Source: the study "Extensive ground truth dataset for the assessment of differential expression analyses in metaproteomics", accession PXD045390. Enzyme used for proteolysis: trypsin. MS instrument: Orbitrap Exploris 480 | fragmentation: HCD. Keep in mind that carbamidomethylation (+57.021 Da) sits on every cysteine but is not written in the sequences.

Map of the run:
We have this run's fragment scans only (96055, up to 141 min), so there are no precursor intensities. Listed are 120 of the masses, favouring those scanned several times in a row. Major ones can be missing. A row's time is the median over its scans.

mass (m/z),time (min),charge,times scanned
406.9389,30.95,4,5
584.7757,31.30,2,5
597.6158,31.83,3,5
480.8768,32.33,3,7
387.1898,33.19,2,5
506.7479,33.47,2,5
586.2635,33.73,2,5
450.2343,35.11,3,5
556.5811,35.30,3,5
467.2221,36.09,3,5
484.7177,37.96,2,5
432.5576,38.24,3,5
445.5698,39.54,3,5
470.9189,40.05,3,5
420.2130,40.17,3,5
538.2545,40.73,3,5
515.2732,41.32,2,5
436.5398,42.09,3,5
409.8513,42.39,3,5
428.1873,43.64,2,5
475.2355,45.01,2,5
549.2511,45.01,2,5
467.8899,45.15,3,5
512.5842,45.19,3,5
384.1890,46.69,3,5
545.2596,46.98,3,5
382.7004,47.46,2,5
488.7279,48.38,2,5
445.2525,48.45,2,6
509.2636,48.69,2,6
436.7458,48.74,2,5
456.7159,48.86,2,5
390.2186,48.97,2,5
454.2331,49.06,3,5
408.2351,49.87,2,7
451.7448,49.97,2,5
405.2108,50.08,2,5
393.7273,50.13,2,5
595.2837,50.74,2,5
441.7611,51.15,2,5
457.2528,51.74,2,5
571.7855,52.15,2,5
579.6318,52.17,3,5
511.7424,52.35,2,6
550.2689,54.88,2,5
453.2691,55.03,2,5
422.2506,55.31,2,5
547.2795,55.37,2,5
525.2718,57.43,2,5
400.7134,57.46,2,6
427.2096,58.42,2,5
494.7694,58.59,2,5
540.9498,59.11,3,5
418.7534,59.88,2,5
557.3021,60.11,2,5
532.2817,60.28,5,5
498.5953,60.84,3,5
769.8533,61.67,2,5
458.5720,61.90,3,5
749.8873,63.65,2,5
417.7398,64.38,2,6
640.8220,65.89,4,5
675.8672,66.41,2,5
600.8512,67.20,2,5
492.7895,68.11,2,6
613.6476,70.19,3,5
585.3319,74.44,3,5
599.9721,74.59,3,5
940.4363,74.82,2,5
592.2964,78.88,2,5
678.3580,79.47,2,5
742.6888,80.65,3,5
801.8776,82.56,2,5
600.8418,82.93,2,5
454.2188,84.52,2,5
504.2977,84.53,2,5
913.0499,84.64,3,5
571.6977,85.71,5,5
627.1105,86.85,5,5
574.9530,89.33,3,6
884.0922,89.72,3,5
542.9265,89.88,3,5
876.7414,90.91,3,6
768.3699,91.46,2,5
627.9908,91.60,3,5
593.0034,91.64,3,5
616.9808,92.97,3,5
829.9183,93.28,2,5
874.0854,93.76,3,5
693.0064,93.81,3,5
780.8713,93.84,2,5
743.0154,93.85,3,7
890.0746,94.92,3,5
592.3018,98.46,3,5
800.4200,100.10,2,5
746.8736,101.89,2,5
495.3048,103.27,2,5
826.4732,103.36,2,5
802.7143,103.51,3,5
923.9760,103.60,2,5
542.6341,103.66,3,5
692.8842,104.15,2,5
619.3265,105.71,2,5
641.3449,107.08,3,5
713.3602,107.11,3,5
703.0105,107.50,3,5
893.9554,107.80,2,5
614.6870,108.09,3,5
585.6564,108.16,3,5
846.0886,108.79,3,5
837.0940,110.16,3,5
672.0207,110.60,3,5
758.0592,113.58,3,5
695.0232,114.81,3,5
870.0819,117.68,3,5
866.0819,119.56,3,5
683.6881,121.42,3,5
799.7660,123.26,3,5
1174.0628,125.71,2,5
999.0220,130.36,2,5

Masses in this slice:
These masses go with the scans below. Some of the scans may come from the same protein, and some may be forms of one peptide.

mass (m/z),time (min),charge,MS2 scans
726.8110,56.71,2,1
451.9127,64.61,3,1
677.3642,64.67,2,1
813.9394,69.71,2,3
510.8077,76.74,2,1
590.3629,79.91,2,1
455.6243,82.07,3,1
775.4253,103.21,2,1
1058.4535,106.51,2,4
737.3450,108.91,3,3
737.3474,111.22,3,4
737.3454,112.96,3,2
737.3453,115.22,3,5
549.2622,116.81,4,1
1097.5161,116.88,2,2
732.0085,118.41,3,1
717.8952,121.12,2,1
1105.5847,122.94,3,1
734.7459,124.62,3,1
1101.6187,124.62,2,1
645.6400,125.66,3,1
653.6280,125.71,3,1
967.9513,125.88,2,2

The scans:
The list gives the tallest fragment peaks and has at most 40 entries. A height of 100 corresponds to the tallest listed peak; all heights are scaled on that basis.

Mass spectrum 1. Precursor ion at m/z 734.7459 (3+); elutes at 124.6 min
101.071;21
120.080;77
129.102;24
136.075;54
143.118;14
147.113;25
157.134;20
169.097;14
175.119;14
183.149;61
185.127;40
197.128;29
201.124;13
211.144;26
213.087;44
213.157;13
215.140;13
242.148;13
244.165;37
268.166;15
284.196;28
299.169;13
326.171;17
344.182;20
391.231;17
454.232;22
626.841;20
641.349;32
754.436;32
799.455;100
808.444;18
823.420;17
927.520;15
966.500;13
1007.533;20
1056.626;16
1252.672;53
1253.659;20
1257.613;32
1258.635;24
Best match: ALVLEDIPVPDIQPDEVLVK (confidence 0.90)
Assigned peaks:
101.071	immonium Q
129.102	y1-H2O
147.113	y1
157.134	a2
185.127	b2
284.196	b3
326.171	internal DIP
391.231	y7-H2O++
454.232	internal PDIQ
626.841	y11++
641.349	b6
754.436	b7
799.455	y7
927.520	y8
1252.672	y11

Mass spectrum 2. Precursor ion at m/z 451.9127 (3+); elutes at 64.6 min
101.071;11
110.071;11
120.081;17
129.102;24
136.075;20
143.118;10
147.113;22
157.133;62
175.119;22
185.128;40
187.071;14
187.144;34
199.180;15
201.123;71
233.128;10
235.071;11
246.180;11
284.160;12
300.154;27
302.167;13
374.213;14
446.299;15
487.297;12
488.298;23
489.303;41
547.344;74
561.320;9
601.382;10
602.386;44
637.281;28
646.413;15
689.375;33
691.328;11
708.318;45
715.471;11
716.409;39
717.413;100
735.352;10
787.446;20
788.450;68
Best match: KETYDAVTSLVK (confidence 0.99)
Assigned peaks:
129.102	y1-H2O
136.075	immonium Y
147.113	y1
246.180	y2
446.299	y4
547.344	y5
637.281	b5
646.413	y6
708.318	b6
Probable second peptide in the scan: ADIIAGTIK (2+, m/z 451.27): b2 187.071, b3 300.154, y5 489.303, y6 602.386, y7 715.471

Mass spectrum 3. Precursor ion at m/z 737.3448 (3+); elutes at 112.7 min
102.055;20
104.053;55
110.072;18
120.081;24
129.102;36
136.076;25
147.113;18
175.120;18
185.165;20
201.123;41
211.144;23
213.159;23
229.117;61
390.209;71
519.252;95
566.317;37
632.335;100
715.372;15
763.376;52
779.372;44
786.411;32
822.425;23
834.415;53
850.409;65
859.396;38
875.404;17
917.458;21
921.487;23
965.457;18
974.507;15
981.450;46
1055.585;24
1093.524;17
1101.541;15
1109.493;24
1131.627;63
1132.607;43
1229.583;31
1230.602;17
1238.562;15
Best match: MKDLNAADIEGAMAM[Oxidation]IEGSAR (confidence 0.60); MKDLNAADIEGAM[Oxidation]AMIEGSAR (confidence 0.35)
The doubt is over which residue is modified.
Assigned peaks, taking the likeliest candidate:
102.055	immonium E
104.053	immonium M
175.120	y1
201.123	internal DL-CO
229.117	internal DL
390.209	y4
519.252	y5
632.335	y6
715.372	y7-CH4SO
779.372	y7
786.411	y8-CH4SO
850.409	y8
859.396	b8
981.450	y9
1229.583	b12

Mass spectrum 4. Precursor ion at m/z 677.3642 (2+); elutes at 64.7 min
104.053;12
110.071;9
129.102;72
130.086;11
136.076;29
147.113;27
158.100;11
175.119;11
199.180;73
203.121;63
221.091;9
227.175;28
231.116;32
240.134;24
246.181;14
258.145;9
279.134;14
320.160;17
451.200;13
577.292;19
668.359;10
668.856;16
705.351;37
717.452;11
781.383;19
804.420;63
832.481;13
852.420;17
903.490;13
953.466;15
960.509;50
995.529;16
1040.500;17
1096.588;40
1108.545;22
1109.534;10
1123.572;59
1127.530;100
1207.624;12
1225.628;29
Best match: KETYDAVTSLVK (confidence 0.99)
Assigned peaks:
129.102	y1-H2O
130.086	y1-NH3
136.076	immonium Y
147.113	y1
240.134	b2-H2O
246.181	y2
258.145	b2
668.359	precursor-H2O++
668.856	precursor-NH3++
717.452	y7
832.481	y8
995.529	y9
1096.588	y10
1108.545	b10
1207.624	b11
1225.628	y11
Probable second peptide in the scan: MVYGVVQTETAR (2+, m/z 677.35): y1 175.119, b2 231.116, b4 451.200, y5 577.292, y6 705.351, y7 804.420, y8 903.490, y9 960.509, y10 1123.572

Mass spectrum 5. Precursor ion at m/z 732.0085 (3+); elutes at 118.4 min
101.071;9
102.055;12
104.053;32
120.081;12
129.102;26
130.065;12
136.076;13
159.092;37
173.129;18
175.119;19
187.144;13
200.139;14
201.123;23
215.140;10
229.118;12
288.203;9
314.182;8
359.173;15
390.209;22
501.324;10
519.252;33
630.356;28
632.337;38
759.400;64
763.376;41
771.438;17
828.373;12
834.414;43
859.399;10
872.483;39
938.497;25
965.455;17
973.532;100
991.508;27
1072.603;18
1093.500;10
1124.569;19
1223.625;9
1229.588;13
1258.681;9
Best match: MKDLNAADIEGAMAMIEGSAR (confidence 0.90)
Assigned peaks:
102.055	immonium E
104.053	immonium M
175.119	y1
390.209	y4
519.252	y5
632.337	y6
763.376	y7
834.414	y8
859.399	b8
965.455	y9
1229.588	b12
Probable second peptide in the scan: AKNPGIDLEWVTLEENVLR (3+, m/z 732.73): b2 200.139, y2 288.203, b3 314.182, y5 630.356, y6 759.400, y7 872.483, b9 938.497, y8 973.532, y9 1072.603, b10 1124.569, y10 1258.681

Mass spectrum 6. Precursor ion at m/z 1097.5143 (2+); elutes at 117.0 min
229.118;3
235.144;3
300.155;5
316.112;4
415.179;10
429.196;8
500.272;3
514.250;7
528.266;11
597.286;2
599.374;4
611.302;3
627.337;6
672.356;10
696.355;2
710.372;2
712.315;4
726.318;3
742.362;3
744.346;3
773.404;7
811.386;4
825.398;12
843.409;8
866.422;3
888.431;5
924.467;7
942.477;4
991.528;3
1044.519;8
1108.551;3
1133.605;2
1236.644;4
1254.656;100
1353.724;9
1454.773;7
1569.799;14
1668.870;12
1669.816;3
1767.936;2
Best match: MKDLNAADIEGAMAMIEGSAR (confidence 0.60); other (confidence 0.40)
Assigned peaks: -

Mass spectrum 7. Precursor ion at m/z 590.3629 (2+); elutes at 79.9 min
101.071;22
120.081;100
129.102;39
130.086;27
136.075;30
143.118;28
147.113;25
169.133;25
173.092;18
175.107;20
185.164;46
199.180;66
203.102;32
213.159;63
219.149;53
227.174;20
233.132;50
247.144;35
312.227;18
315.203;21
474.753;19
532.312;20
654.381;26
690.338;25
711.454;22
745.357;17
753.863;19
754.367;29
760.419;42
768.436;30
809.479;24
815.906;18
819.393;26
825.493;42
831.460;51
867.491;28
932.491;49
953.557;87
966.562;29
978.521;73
Best match: LLGAGGPVVAVAR (confidence 0.90)
Assigned peaks:
199.180	a2
227.174	b2
711.454	y7
825.493	y9
953.557	y11
Probable second peptide in the scan: TTFADLGLSQK (2+, m/z 590.81): y1 147.113, b2 203.102, y5 532.312, y7 760.419, y8 831.460, y9 978.521

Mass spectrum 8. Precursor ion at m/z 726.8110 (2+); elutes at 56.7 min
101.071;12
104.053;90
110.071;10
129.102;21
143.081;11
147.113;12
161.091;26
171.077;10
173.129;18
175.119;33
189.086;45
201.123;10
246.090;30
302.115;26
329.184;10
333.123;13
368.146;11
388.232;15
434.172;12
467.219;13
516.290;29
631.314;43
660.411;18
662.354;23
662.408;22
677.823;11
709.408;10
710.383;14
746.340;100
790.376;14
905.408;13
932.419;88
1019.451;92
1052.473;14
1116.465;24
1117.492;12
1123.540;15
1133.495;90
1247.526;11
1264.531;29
Best match: TSMNSWDDQNVR (confidence 0.99)
Assigned peaks:
101.071	immonium Q
104.053	immonium M
161.091	a2
171.077	b2-H2O
175.119	y1
189.086	b2
246.090	internal MN
302.115	b3-H2O
333.123	internal SMN
388.232	y3
434.172	b4
516.290	y4
631.314	y5
746.340	y6
932.419	y7
1019.451	y8
1116.465	y9-NH3
1133.495	y9
1264.531	y10

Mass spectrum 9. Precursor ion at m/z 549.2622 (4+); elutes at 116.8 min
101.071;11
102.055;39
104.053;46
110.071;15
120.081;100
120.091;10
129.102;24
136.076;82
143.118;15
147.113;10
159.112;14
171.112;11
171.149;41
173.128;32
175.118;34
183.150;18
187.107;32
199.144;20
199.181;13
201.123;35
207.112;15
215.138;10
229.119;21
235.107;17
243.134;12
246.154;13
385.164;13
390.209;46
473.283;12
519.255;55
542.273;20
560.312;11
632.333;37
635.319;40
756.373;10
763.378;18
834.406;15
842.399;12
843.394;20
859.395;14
Same neutral mass as scan 5, in a different charge state, but 2 min earlier. Recurring here: that scan's b8, y1, y4, y5, y6, y7 and y8.
Best match: MKDLNAADIEGAMAMIEGSAR (confidence 0.90)
Assigned peaks:
102.055	immonium E
104.053	immonium M
175.118	y1
246.154	y2
390.209	y4
519.255	y5
632.333	y6
763.378	y7
834.406	y8
859.395	b8

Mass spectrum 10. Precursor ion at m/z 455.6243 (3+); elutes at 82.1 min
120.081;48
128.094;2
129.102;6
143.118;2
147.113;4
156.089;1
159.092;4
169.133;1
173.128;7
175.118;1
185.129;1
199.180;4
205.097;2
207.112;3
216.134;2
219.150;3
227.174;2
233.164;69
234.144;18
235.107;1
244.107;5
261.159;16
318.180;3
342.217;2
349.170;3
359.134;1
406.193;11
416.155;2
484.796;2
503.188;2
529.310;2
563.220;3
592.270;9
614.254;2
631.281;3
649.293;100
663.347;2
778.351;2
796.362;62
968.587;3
Best match: no reliable match
Several fragments fit a peptide of similar m/z: IFGWGDSK (2+, m/z 455.23): y1 147.113, y2 234.144, b2 261.159, b3 318.180, y3 349.170, y4 406.193, y5 592.270, y6 649.293, y7 796.362

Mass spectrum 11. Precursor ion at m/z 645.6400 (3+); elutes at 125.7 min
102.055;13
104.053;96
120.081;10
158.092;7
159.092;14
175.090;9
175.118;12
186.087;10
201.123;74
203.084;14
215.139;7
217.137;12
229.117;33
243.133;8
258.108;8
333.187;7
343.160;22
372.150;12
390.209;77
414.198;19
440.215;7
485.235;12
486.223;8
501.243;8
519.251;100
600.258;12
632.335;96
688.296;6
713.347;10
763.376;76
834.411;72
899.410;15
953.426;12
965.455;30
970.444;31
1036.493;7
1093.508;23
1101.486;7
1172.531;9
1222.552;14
Compared with scan 5, the neutral mass is about 259.11 Da lighter. The peaks in common include that scan's y1, y4, y5, y6, y7, y8 and y9.
Best match: DLNAADIEGAMAMIEGSAR (confidence 0.99)
Assigned peaks:
102.055	immonium E
104.053	immonium M
158.092	y1-NH3
175.090	internal AM-CO
175.118	y1
186.087	internal NA
201.123	a2
203.084	internal AM
215.139	internal IE-CO
229.117	b2
243.133	internal IE
258.108	internal AAD
333.187	y3
343.160	b3
372.150	internal NAAD
390.209	y4
414.198	b4
485.235	b5
501.243	y5-H2O
519.251	y5
600.258	b6
632.335	y6
713.347	b7
763.376	y7
834.411	y8
899.410	b9
953.426	b10-NH3
965.455	y9
970.444	b10
1036.493	y10
1093.508	y11
1101.486	b11
1172.531	b12
1222.552	y12

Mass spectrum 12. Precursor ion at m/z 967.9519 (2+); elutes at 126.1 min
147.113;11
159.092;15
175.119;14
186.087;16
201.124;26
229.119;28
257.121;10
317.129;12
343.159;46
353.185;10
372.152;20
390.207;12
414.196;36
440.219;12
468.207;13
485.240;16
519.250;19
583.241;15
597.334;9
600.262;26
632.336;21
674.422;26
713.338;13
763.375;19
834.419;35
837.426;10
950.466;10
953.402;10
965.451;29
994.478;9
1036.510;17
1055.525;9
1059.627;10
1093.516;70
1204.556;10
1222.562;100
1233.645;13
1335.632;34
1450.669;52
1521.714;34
Same neutral mass as scan 11, in a different charge state and at about the same time. Shared peaks include that scan's y5, y6, y7, y8, y9, y10, y11 and y12.
Best match: DLNAADIEGAMAMIEGSAR (confidence 0.99)
Assigned peaks:
175.119	y1
186.087	internal NA
201.124	a2
229.119	b2
343.159	b3
372.152	internal NAAD
390.207	y4
414.196	b4
468.207	b5-NH3
485.240	b5
519.250	y5
583.241	b6-NH3
600.262	b6
632.336	y6
713.338	b7
763.375	y7
834.419	y8
953.402	b10-NH3
965.451	y9
1036.510	y10
1093.516	y11
1204.556	y12-H2O
1222.562	y12
1335.632	y13
1450.669	y14
1521.714	y15

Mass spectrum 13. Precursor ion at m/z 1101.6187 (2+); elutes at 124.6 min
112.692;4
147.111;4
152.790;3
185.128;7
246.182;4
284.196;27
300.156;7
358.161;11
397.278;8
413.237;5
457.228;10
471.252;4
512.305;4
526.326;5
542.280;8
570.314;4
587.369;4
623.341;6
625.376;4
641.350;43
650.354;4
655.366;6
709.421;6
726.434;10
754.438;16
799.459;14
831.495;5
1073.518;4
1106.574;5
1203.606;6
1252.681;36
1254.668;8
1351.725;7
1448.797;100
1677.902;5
Same neutral mass as scan 1, in a different charge state and at about the same time. The peaks in common include scan 1's b2, b3, b6, b7, y1, y7 and y11.
Best match: ALVLEDIPVPDIQPDEVLVK (confidence 0.99)
Assigned peaks:
147.111	y1
185.128	b2
246.182	y2
284.196	b3
358.161	internal LED
397.278	b4
457.228	internal VLED
526.326	b5
587.369	y5
623.341	b6-H2O
641.350	b6
650.354	internal PVPDIQ
754.438	b7
799.459	y7
1252.681	y11
1351.725	y12
1448.797	y13

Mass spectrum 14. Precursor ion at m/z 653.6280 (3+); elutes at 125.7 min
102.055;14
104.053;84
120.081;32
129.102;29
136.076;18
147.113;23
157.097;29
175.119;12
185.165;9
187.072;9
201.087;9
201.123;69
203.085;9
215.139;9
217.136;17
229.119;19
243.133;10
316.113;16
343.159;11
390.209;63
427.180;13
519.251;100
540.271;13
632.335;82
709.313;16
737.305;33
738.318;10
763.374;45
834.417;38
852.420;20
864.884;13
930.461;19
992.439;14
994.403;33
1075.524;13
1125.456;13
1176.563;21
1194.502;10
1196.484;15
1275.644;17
Relative to scan 11, this peptide measures about 23.96 Da heavier. Recurring here: that scan's b2, b3, y1, y4, y5, y6, y7 and y8. Moved by the same mass: scan 11's b7 to 737.305, b10 to 994.403, b11 to 1125.456, b12 to 1196.484.
Best match: DLNAADIEGAMAMIEGSAR + an aluminium ion in place of three protons (+23.958 Da) (site open) (confidence 0.90)
Assigned peaks:
102.055	immonium E
104.053	immonium M
175.119	y1
187.072	internal EG
201.123	a2
203.085	internal AM
215.139	internal IE-CO
229.119	b2
243.133	internal IE
343.159	b3
390.209	y4
519.251	y5
632.335	y6
709.313	a7
737.305	b7
763.374	y7
834.417	y8
994.403	b10
1125.456	b11
1196.484	b12

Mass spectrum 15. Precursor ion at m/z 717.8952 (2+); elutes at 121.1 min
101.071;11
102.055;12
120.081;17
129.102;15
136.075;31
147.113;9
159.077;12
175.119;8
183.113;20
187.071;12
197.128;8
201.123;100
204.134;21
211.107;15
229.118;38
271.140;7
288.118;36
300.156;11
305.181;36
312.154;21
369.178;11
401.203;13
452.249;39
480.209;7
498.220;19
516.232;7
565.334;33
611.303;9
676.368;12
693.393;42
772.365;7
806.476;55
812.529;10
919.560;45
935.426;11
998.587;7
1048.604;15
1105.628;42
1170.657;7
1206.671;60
Best match: EVTGELLQLFTGK (confidence 0.99)
Assigned peaks:
101.071	immonium Q
102.055	a1
120.081	immonium F
129.102	y1-H2O
147.113	y1
159.077	internal TG
187.071	internal GE
201.123	a2
204.134	y2
211.107	b2-H2O
229.118	b2
288.118	internal TGE
300.156	internal GEL
305.181	y3
312.154	b3-H2O
369.178	b4-H2O
401.203	internal TGEL
452.249	y4
498.220	b5-H2O
516.232	b5
565.334	y5
611.303	b6-H2O
676.368	y6-NH3
693.393	y6
806.476	y7
919.560	y8
1048.604	y9
1105.628	y10
1206.671	y11

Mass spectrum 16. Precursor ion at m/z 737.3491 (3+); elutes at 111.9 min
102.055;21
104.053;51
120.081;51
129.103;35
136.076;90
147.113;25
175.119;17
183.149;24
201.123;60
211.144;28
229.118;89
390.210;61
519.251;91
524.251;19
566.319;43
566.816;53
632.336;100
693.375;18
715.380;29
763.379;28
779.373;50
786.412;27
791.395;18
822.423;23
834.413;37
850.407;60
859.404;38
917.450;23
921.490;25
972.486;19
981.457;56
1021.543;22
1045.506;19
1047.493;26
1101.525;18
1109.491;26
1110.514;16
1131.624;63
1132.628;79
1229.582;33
Relative to scan 9, this peptide measures about 16.01 Da heavier. Shared peaks include that scan's b8, y1, y4, y5 and y6. Shifted by that mass: scan 9's y7 to 779.373, y8 to 850.407.
Best match: MKDLNAADIEGAMAM[Oxidation]IEGSAR (confidence 0.70); MKDLNAADIEGAM[Oxidation]AMIEGSAR (confidence 0.30)
The doubt is over which residue is modified.
Assigned peaks, taking the likeliest candidate:
102.055	immonium E
104.053	immonium M
175.119	y1
390.210	y4
519.251	y5
632.336	y6
779.373	y7
786.412	y8-CH4SO
850.407	y8
859.404	b8
917.450	y9-CH4SO
972.486	b9
981.457	y9
1045.506	y11-CH4SO
1101.525	b10
1229.582	b12
Probable second peptide in the scan: DLLPLVEGTTVSTK (2+, m/z 736.91): y1 147.113, b2 229.118, y7 693.375, y8 822.423, y9 921.490, y11 1131.624

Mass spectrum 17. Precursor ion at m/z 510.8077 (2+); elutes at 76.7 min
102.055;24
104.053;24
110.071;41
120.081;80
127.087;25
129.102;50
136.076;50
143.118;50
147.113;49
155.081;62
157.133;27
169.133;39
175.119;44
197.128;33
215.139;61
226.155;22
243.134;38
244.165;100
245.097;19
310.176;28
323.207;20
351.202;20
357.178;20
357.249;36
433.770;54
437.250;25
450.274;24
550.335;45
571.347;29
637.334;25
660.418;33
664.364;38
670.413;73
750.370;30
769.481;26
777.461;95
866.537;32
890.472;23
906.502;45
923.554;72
Best match: PGPVVVDIPK (confidence 0.90)
Assigned peaks:
127.087	a2
129.102	y1-H2O
147.113	y1
155.081	b2
169.133	internal PV-CO
197.128	internal PV
226.155	y2-H2O
244.165	y2
323.207	a4
351.202	b4
357.249	y3
433.770	y8++
450.274	b5
571.347	y5
664.364	b7
670.413	y6
769.481	y7
866.537	y8
923.554	y9

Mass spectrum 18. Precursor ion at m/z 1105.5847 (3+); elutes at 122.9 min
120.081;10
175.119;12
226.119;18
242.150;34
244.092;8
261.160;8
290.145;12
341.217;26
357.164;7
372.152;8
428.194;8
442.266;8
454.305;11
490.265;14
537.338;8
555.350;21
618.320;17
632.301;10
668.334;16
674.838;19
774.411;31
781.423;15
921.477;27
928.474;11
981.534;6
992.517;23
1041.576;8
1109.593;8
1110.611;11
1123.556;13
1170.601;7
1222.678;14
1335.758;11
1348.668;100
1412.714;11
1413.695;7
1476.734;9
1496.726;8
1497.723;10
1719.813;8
Best match: LQVLTPQNSQIIFIDQQPQMAFGVQSIDR (confidence 0.99)
Assigned peaks:
120.081	immonium F
175.119	y1
226.119	internal PQ
242.150	b2
244.092	internal DQ
261.160	internal IF
290.145	y2
341.217	b3
372.152	internal DQQ
428.194	internal PQMA
442.266	internal QVLT
454.305	b4
490.265	y4
537.338	b5-H2O
555.350	b5
618.320	y5
668.334	internal PQNSQI
674.838	y12++
774.411	y7
921.477	y8
981.534	b9
992.517	y9
1109.593	b10
1123.556	y10
1222.678	b11
1335.758	b12
1348.668	y12
1476.734	y13
1719.813	y15

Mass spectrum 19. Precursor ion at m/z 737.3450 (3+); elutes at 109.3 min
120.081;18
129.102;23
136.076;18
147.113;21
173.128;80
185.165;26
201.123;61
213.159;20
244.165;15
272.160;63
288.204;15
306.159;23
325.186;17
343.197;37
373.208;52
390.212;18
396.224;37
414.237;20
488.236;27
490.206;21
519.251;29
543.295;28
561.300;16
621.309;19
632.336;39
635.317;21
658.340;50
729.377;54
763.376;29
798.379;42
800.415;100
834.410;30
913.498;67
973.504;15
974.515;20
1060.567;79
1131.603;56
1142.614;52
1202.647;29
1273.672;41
Against scan 9, this peptide measures about 15.99 Da heavier. Shared peaks include scan 9's y4, y5, y6, y7 and y8.
Best match: MKDLNAADIEGAM[Oxidation]AMIEGSAR (confidence 0.60); M[Oxidation]KDLNAADIEGAMAMIEGSAR (confidence 0.30)
The doubt is over which residue is modified.
Assigned peaks, taking the likeliest candidate:
390.212	y4
519.251	y5
632.336	y6
763.376	y7
834.410	y8
Probable second peptide in the scan: SIAAAFIAAGIDPEK (2+, m/z 737.40): y1 147.113, b2 201.123, b3 272.160, b4 343.197, y3 373.208, b5 414.237, y4 488.236, b6 561.300, y6 658.340, y7 729.377, y8 800.415, y9 913.498, y10 1060.567, y11 1131.603, y12 1202.647, y13 1273.672

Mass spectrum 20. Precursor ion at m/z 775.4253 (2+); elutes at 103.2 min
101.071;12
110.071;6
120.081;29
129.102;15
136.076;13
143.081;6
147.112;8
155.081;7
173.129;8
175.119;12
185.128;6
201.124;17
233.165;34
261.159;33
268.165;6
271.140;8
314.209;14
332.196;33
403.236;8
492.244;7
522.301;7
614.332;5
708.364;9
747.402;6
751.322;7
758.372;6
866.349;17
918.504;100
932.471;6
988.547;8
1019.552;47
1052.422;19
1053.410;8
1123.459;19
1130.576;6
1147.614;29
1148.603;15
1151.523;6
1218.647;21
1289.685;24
Best match: FLAAQTPLGEALYR (confidence 0.99)
Assigned peaks:
101.071	immonium Q
120.081	immonium F
136.076	immonium Y
143.081	internal AA
175.119	y1
185.128	internal LA
233.165	a2
261.159	b2
268.165	internal PLG
271.140	internal AAQ
332.196	b3
403.236	b4
522.301	y4
614.332	b6-H2O
708.364	y6
918.504	y8
1019.552	y9
1130.576	y10-NH3
1147.614	y10
1218.647	y11
1289.685	y12

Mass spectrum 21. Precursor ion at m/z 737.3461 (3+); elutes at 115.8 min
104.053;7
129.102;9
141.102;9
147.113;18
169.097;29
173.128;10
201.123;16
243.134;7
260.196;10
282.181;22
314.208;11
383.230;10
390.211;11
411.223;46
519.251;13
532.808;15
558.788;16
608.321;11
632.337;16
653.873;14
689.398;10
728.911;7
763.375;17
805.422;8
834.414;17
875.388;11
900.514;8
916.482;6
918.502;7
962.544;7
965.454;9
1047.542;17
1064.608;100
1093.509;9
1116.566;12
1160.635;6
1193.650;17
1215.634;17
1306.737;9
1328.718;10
Against scan 9, this peptide measures about 16.00 Da heavier. The peaks in common include that scan's y4, y5, y6, y7 and y8. Shifted by that mass: scan 9's b8 to 875.388.
Best match: M[Oxidation]KDLNAADIEGAMAMIEGSAR (confidence 0.90)
Assigned peaks:
104.053	immonium M
390.211	y4
519.251	y5
632.337	y6
763.375	y7
834.414	y8
875.388	b8
965.454	y9
1093.509	y11

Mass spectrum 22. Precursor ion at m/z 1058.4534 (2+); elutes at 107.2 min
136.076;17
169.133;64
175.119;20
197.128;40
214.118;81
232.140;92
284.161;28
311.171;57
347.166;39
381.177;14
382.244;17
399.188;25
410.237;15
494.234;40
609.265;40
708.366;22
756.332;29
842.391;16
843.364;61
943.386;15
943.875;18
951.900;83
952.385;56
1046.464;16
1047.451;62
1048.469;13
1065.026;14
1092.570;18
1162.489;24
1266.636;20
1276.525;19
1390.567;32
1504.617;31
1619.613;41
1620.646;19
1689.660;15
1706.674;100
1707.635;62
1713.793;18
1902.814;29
Best match: no reliable match

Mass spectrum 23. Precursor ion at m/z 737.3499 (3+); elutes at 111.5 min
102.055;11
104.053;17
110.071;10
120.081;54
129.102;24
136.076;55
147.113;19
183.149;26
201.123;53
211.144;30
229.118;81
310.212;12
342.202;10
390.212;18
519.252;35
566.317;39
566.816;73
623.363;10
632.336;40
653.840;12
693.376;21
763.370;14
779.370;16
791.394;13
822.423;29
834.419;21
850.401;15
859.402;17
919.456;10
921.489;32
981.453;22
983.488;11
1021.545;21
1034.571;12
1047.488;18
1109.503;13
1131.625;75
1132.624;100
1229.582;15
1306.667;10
Same precursor as scan 21, but 4 min earlier. A modification may sit on another residue here, which would move the fragments between the two sites. Shared peaks include that scan's y4, y5 and y6.
Best match: MKDLNAADIEGAMAM[Oxidation]IEGSAR (confidence 0.55); MKDLNAADIEGAM[Oxidation]AMIEGSAR (confidence 0.35)
The doubt is over which residue is modified.
Assigned peaks, taking the likeliest candidate:
102.055	immonium E
104.053	immonium M
390.212	y4
519.252	y5
632.336	y6
779.370	y7
850.401	y8
859.402	b8
981.453	y9
1109.503	y11
1229.582	b12
Probable second peptide in the scan: DLLPLVEGTTVSTK (2+, m/z 736.91): y1 147.113, b2 229.118, b3 342.202, y7 693.376, y8 822.423, y9 921.489, y10 1034.571, y11 1131.625

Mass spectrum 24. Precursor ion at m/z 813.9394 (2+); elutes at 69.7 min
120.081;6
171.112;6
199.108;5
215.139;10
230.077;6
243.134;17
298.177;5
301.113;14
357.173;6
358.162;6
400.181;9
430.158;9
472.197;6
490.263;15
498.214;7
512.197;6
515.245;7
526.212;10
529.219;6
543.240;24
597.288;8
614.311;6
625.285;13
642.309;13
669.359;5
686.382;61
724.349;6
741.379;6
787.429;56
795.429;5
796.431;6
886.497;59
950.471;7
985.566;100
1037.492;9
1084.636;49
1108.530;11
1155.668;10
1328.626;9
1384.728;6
Best match: VAADREVAAAGIGELGK (confidence 0.85); other (confidence 0.15)
Assigned peaks:
171.112	b2
357.173	b4
625.285	b6-NH3
642.309	b6
724.349	b7-NH3
741.379	b7
886.497	y10
985.566	y11

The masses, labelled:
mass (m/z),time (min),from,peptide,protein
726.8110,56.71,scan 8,TSMNSWDDQNVR,Isochorismatase family protein (Q1M409)
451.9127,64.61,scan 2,KETYDAVTSLVK,Isochorismatase family protein (Q1M409)
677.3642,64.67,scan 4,KETYDAVTSLVK,Isochorismatase family protein (Q1M409)
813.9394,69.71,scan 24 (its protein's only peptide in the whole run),VAADREVAAAGIGELGK,Uncharacterized protein (A0A2K3D7D0) (rests on one peptide)
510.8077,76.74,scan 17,PGPVVVDIPK,-
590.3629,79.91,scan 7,LLGAGGPVVAVAR,alcohol dehydrogenase (Q1MMK2)
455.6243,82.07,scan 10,unknown,-
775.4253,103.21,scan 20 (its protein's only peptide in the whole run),FLAAQTPLGEALYR,DUF393 domain-containing protein (Q1MKB7) (rests on one peptide)
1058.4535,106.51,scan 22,unknown,-
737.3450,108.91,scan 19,MKDLNAADIEGAM[Oxidation]AMIEGSAR (site uncertain),rplK
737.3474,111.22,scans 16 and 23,MKDLNAADIEGAMAM[Oxidation]IEGSAR (site uncertain),rplK
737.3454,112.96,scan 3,MKDLNAADIEGAMAM[Oxidation]IEGSAR (site uncertain),rplK
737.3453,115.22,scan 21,M[Oxidation]KDLNAADIEGAMAMIEGSAR,rplK
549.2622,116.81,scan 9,MKDLNAADIEGAMAMIEGSAR,rplK
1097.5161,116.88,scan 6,MKDLNAADIEGAMAMIEGSAR (uncertain),"rplK, if the peptide is right"
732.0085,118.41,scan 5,MKDLNAADIEGAMAMIEGSAR,rplK
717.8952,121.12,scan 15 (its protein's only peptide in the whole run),EVTGELLQLFTGK,Ethyl tert-butyl ether degradation EthD (Q1M7A9) (rests on one peptide)
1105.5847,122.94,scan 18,LQVLTPQNSQIIFIDQQPQMAFGVQSIDR,Isochorismatase family protein (Q1M409)
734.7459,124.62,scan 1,ALVLEDIPVPDIQPDEVLVK,alcohol dehydrogenase (Q1MMK2)
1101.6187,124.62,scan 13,ALVLEDIPVPDIQPDEVLVK,alcohol dehydrogenase (Q1MMK2)
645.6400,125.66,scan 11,DLNAADIEGAMAMIEGSAR,rplK
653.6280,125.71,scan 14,DLNAADIEGAMAMIEGSAR with an aluminium ion in place of three protons (+23.958 Da) (unlocalised),rplK
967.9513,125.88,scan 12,DLNAADIEGAMAMIEGSAR,rplK

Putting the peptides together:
- Scans 1, 7 and 13: 2 peptides of alcohol dehydrogenase (RL0310, Q1MMK2, Rhizobium johnstonii). These scans cover residues 12-31 and 194-206 of its 351 residues.
- Scans 2, 4, 8 and 18: 3 peptides of Isochorismatase family protein (pRL120455, Q1M409, Rhizobium johnstonii). These scans cover residues 5-33, 85-96 and 182-193 of its 229 residues.
- Scans 3, 5, 9, 11, 12, 14, 16, 19, 21 and 23: 2 peptides of Large ribosomal subunit protein uL11 (rplK, Q1MIF4, Rhizobium johnstonii). These scans cover residues 115-135 of its 143 residues. Scan 6 may belong here too.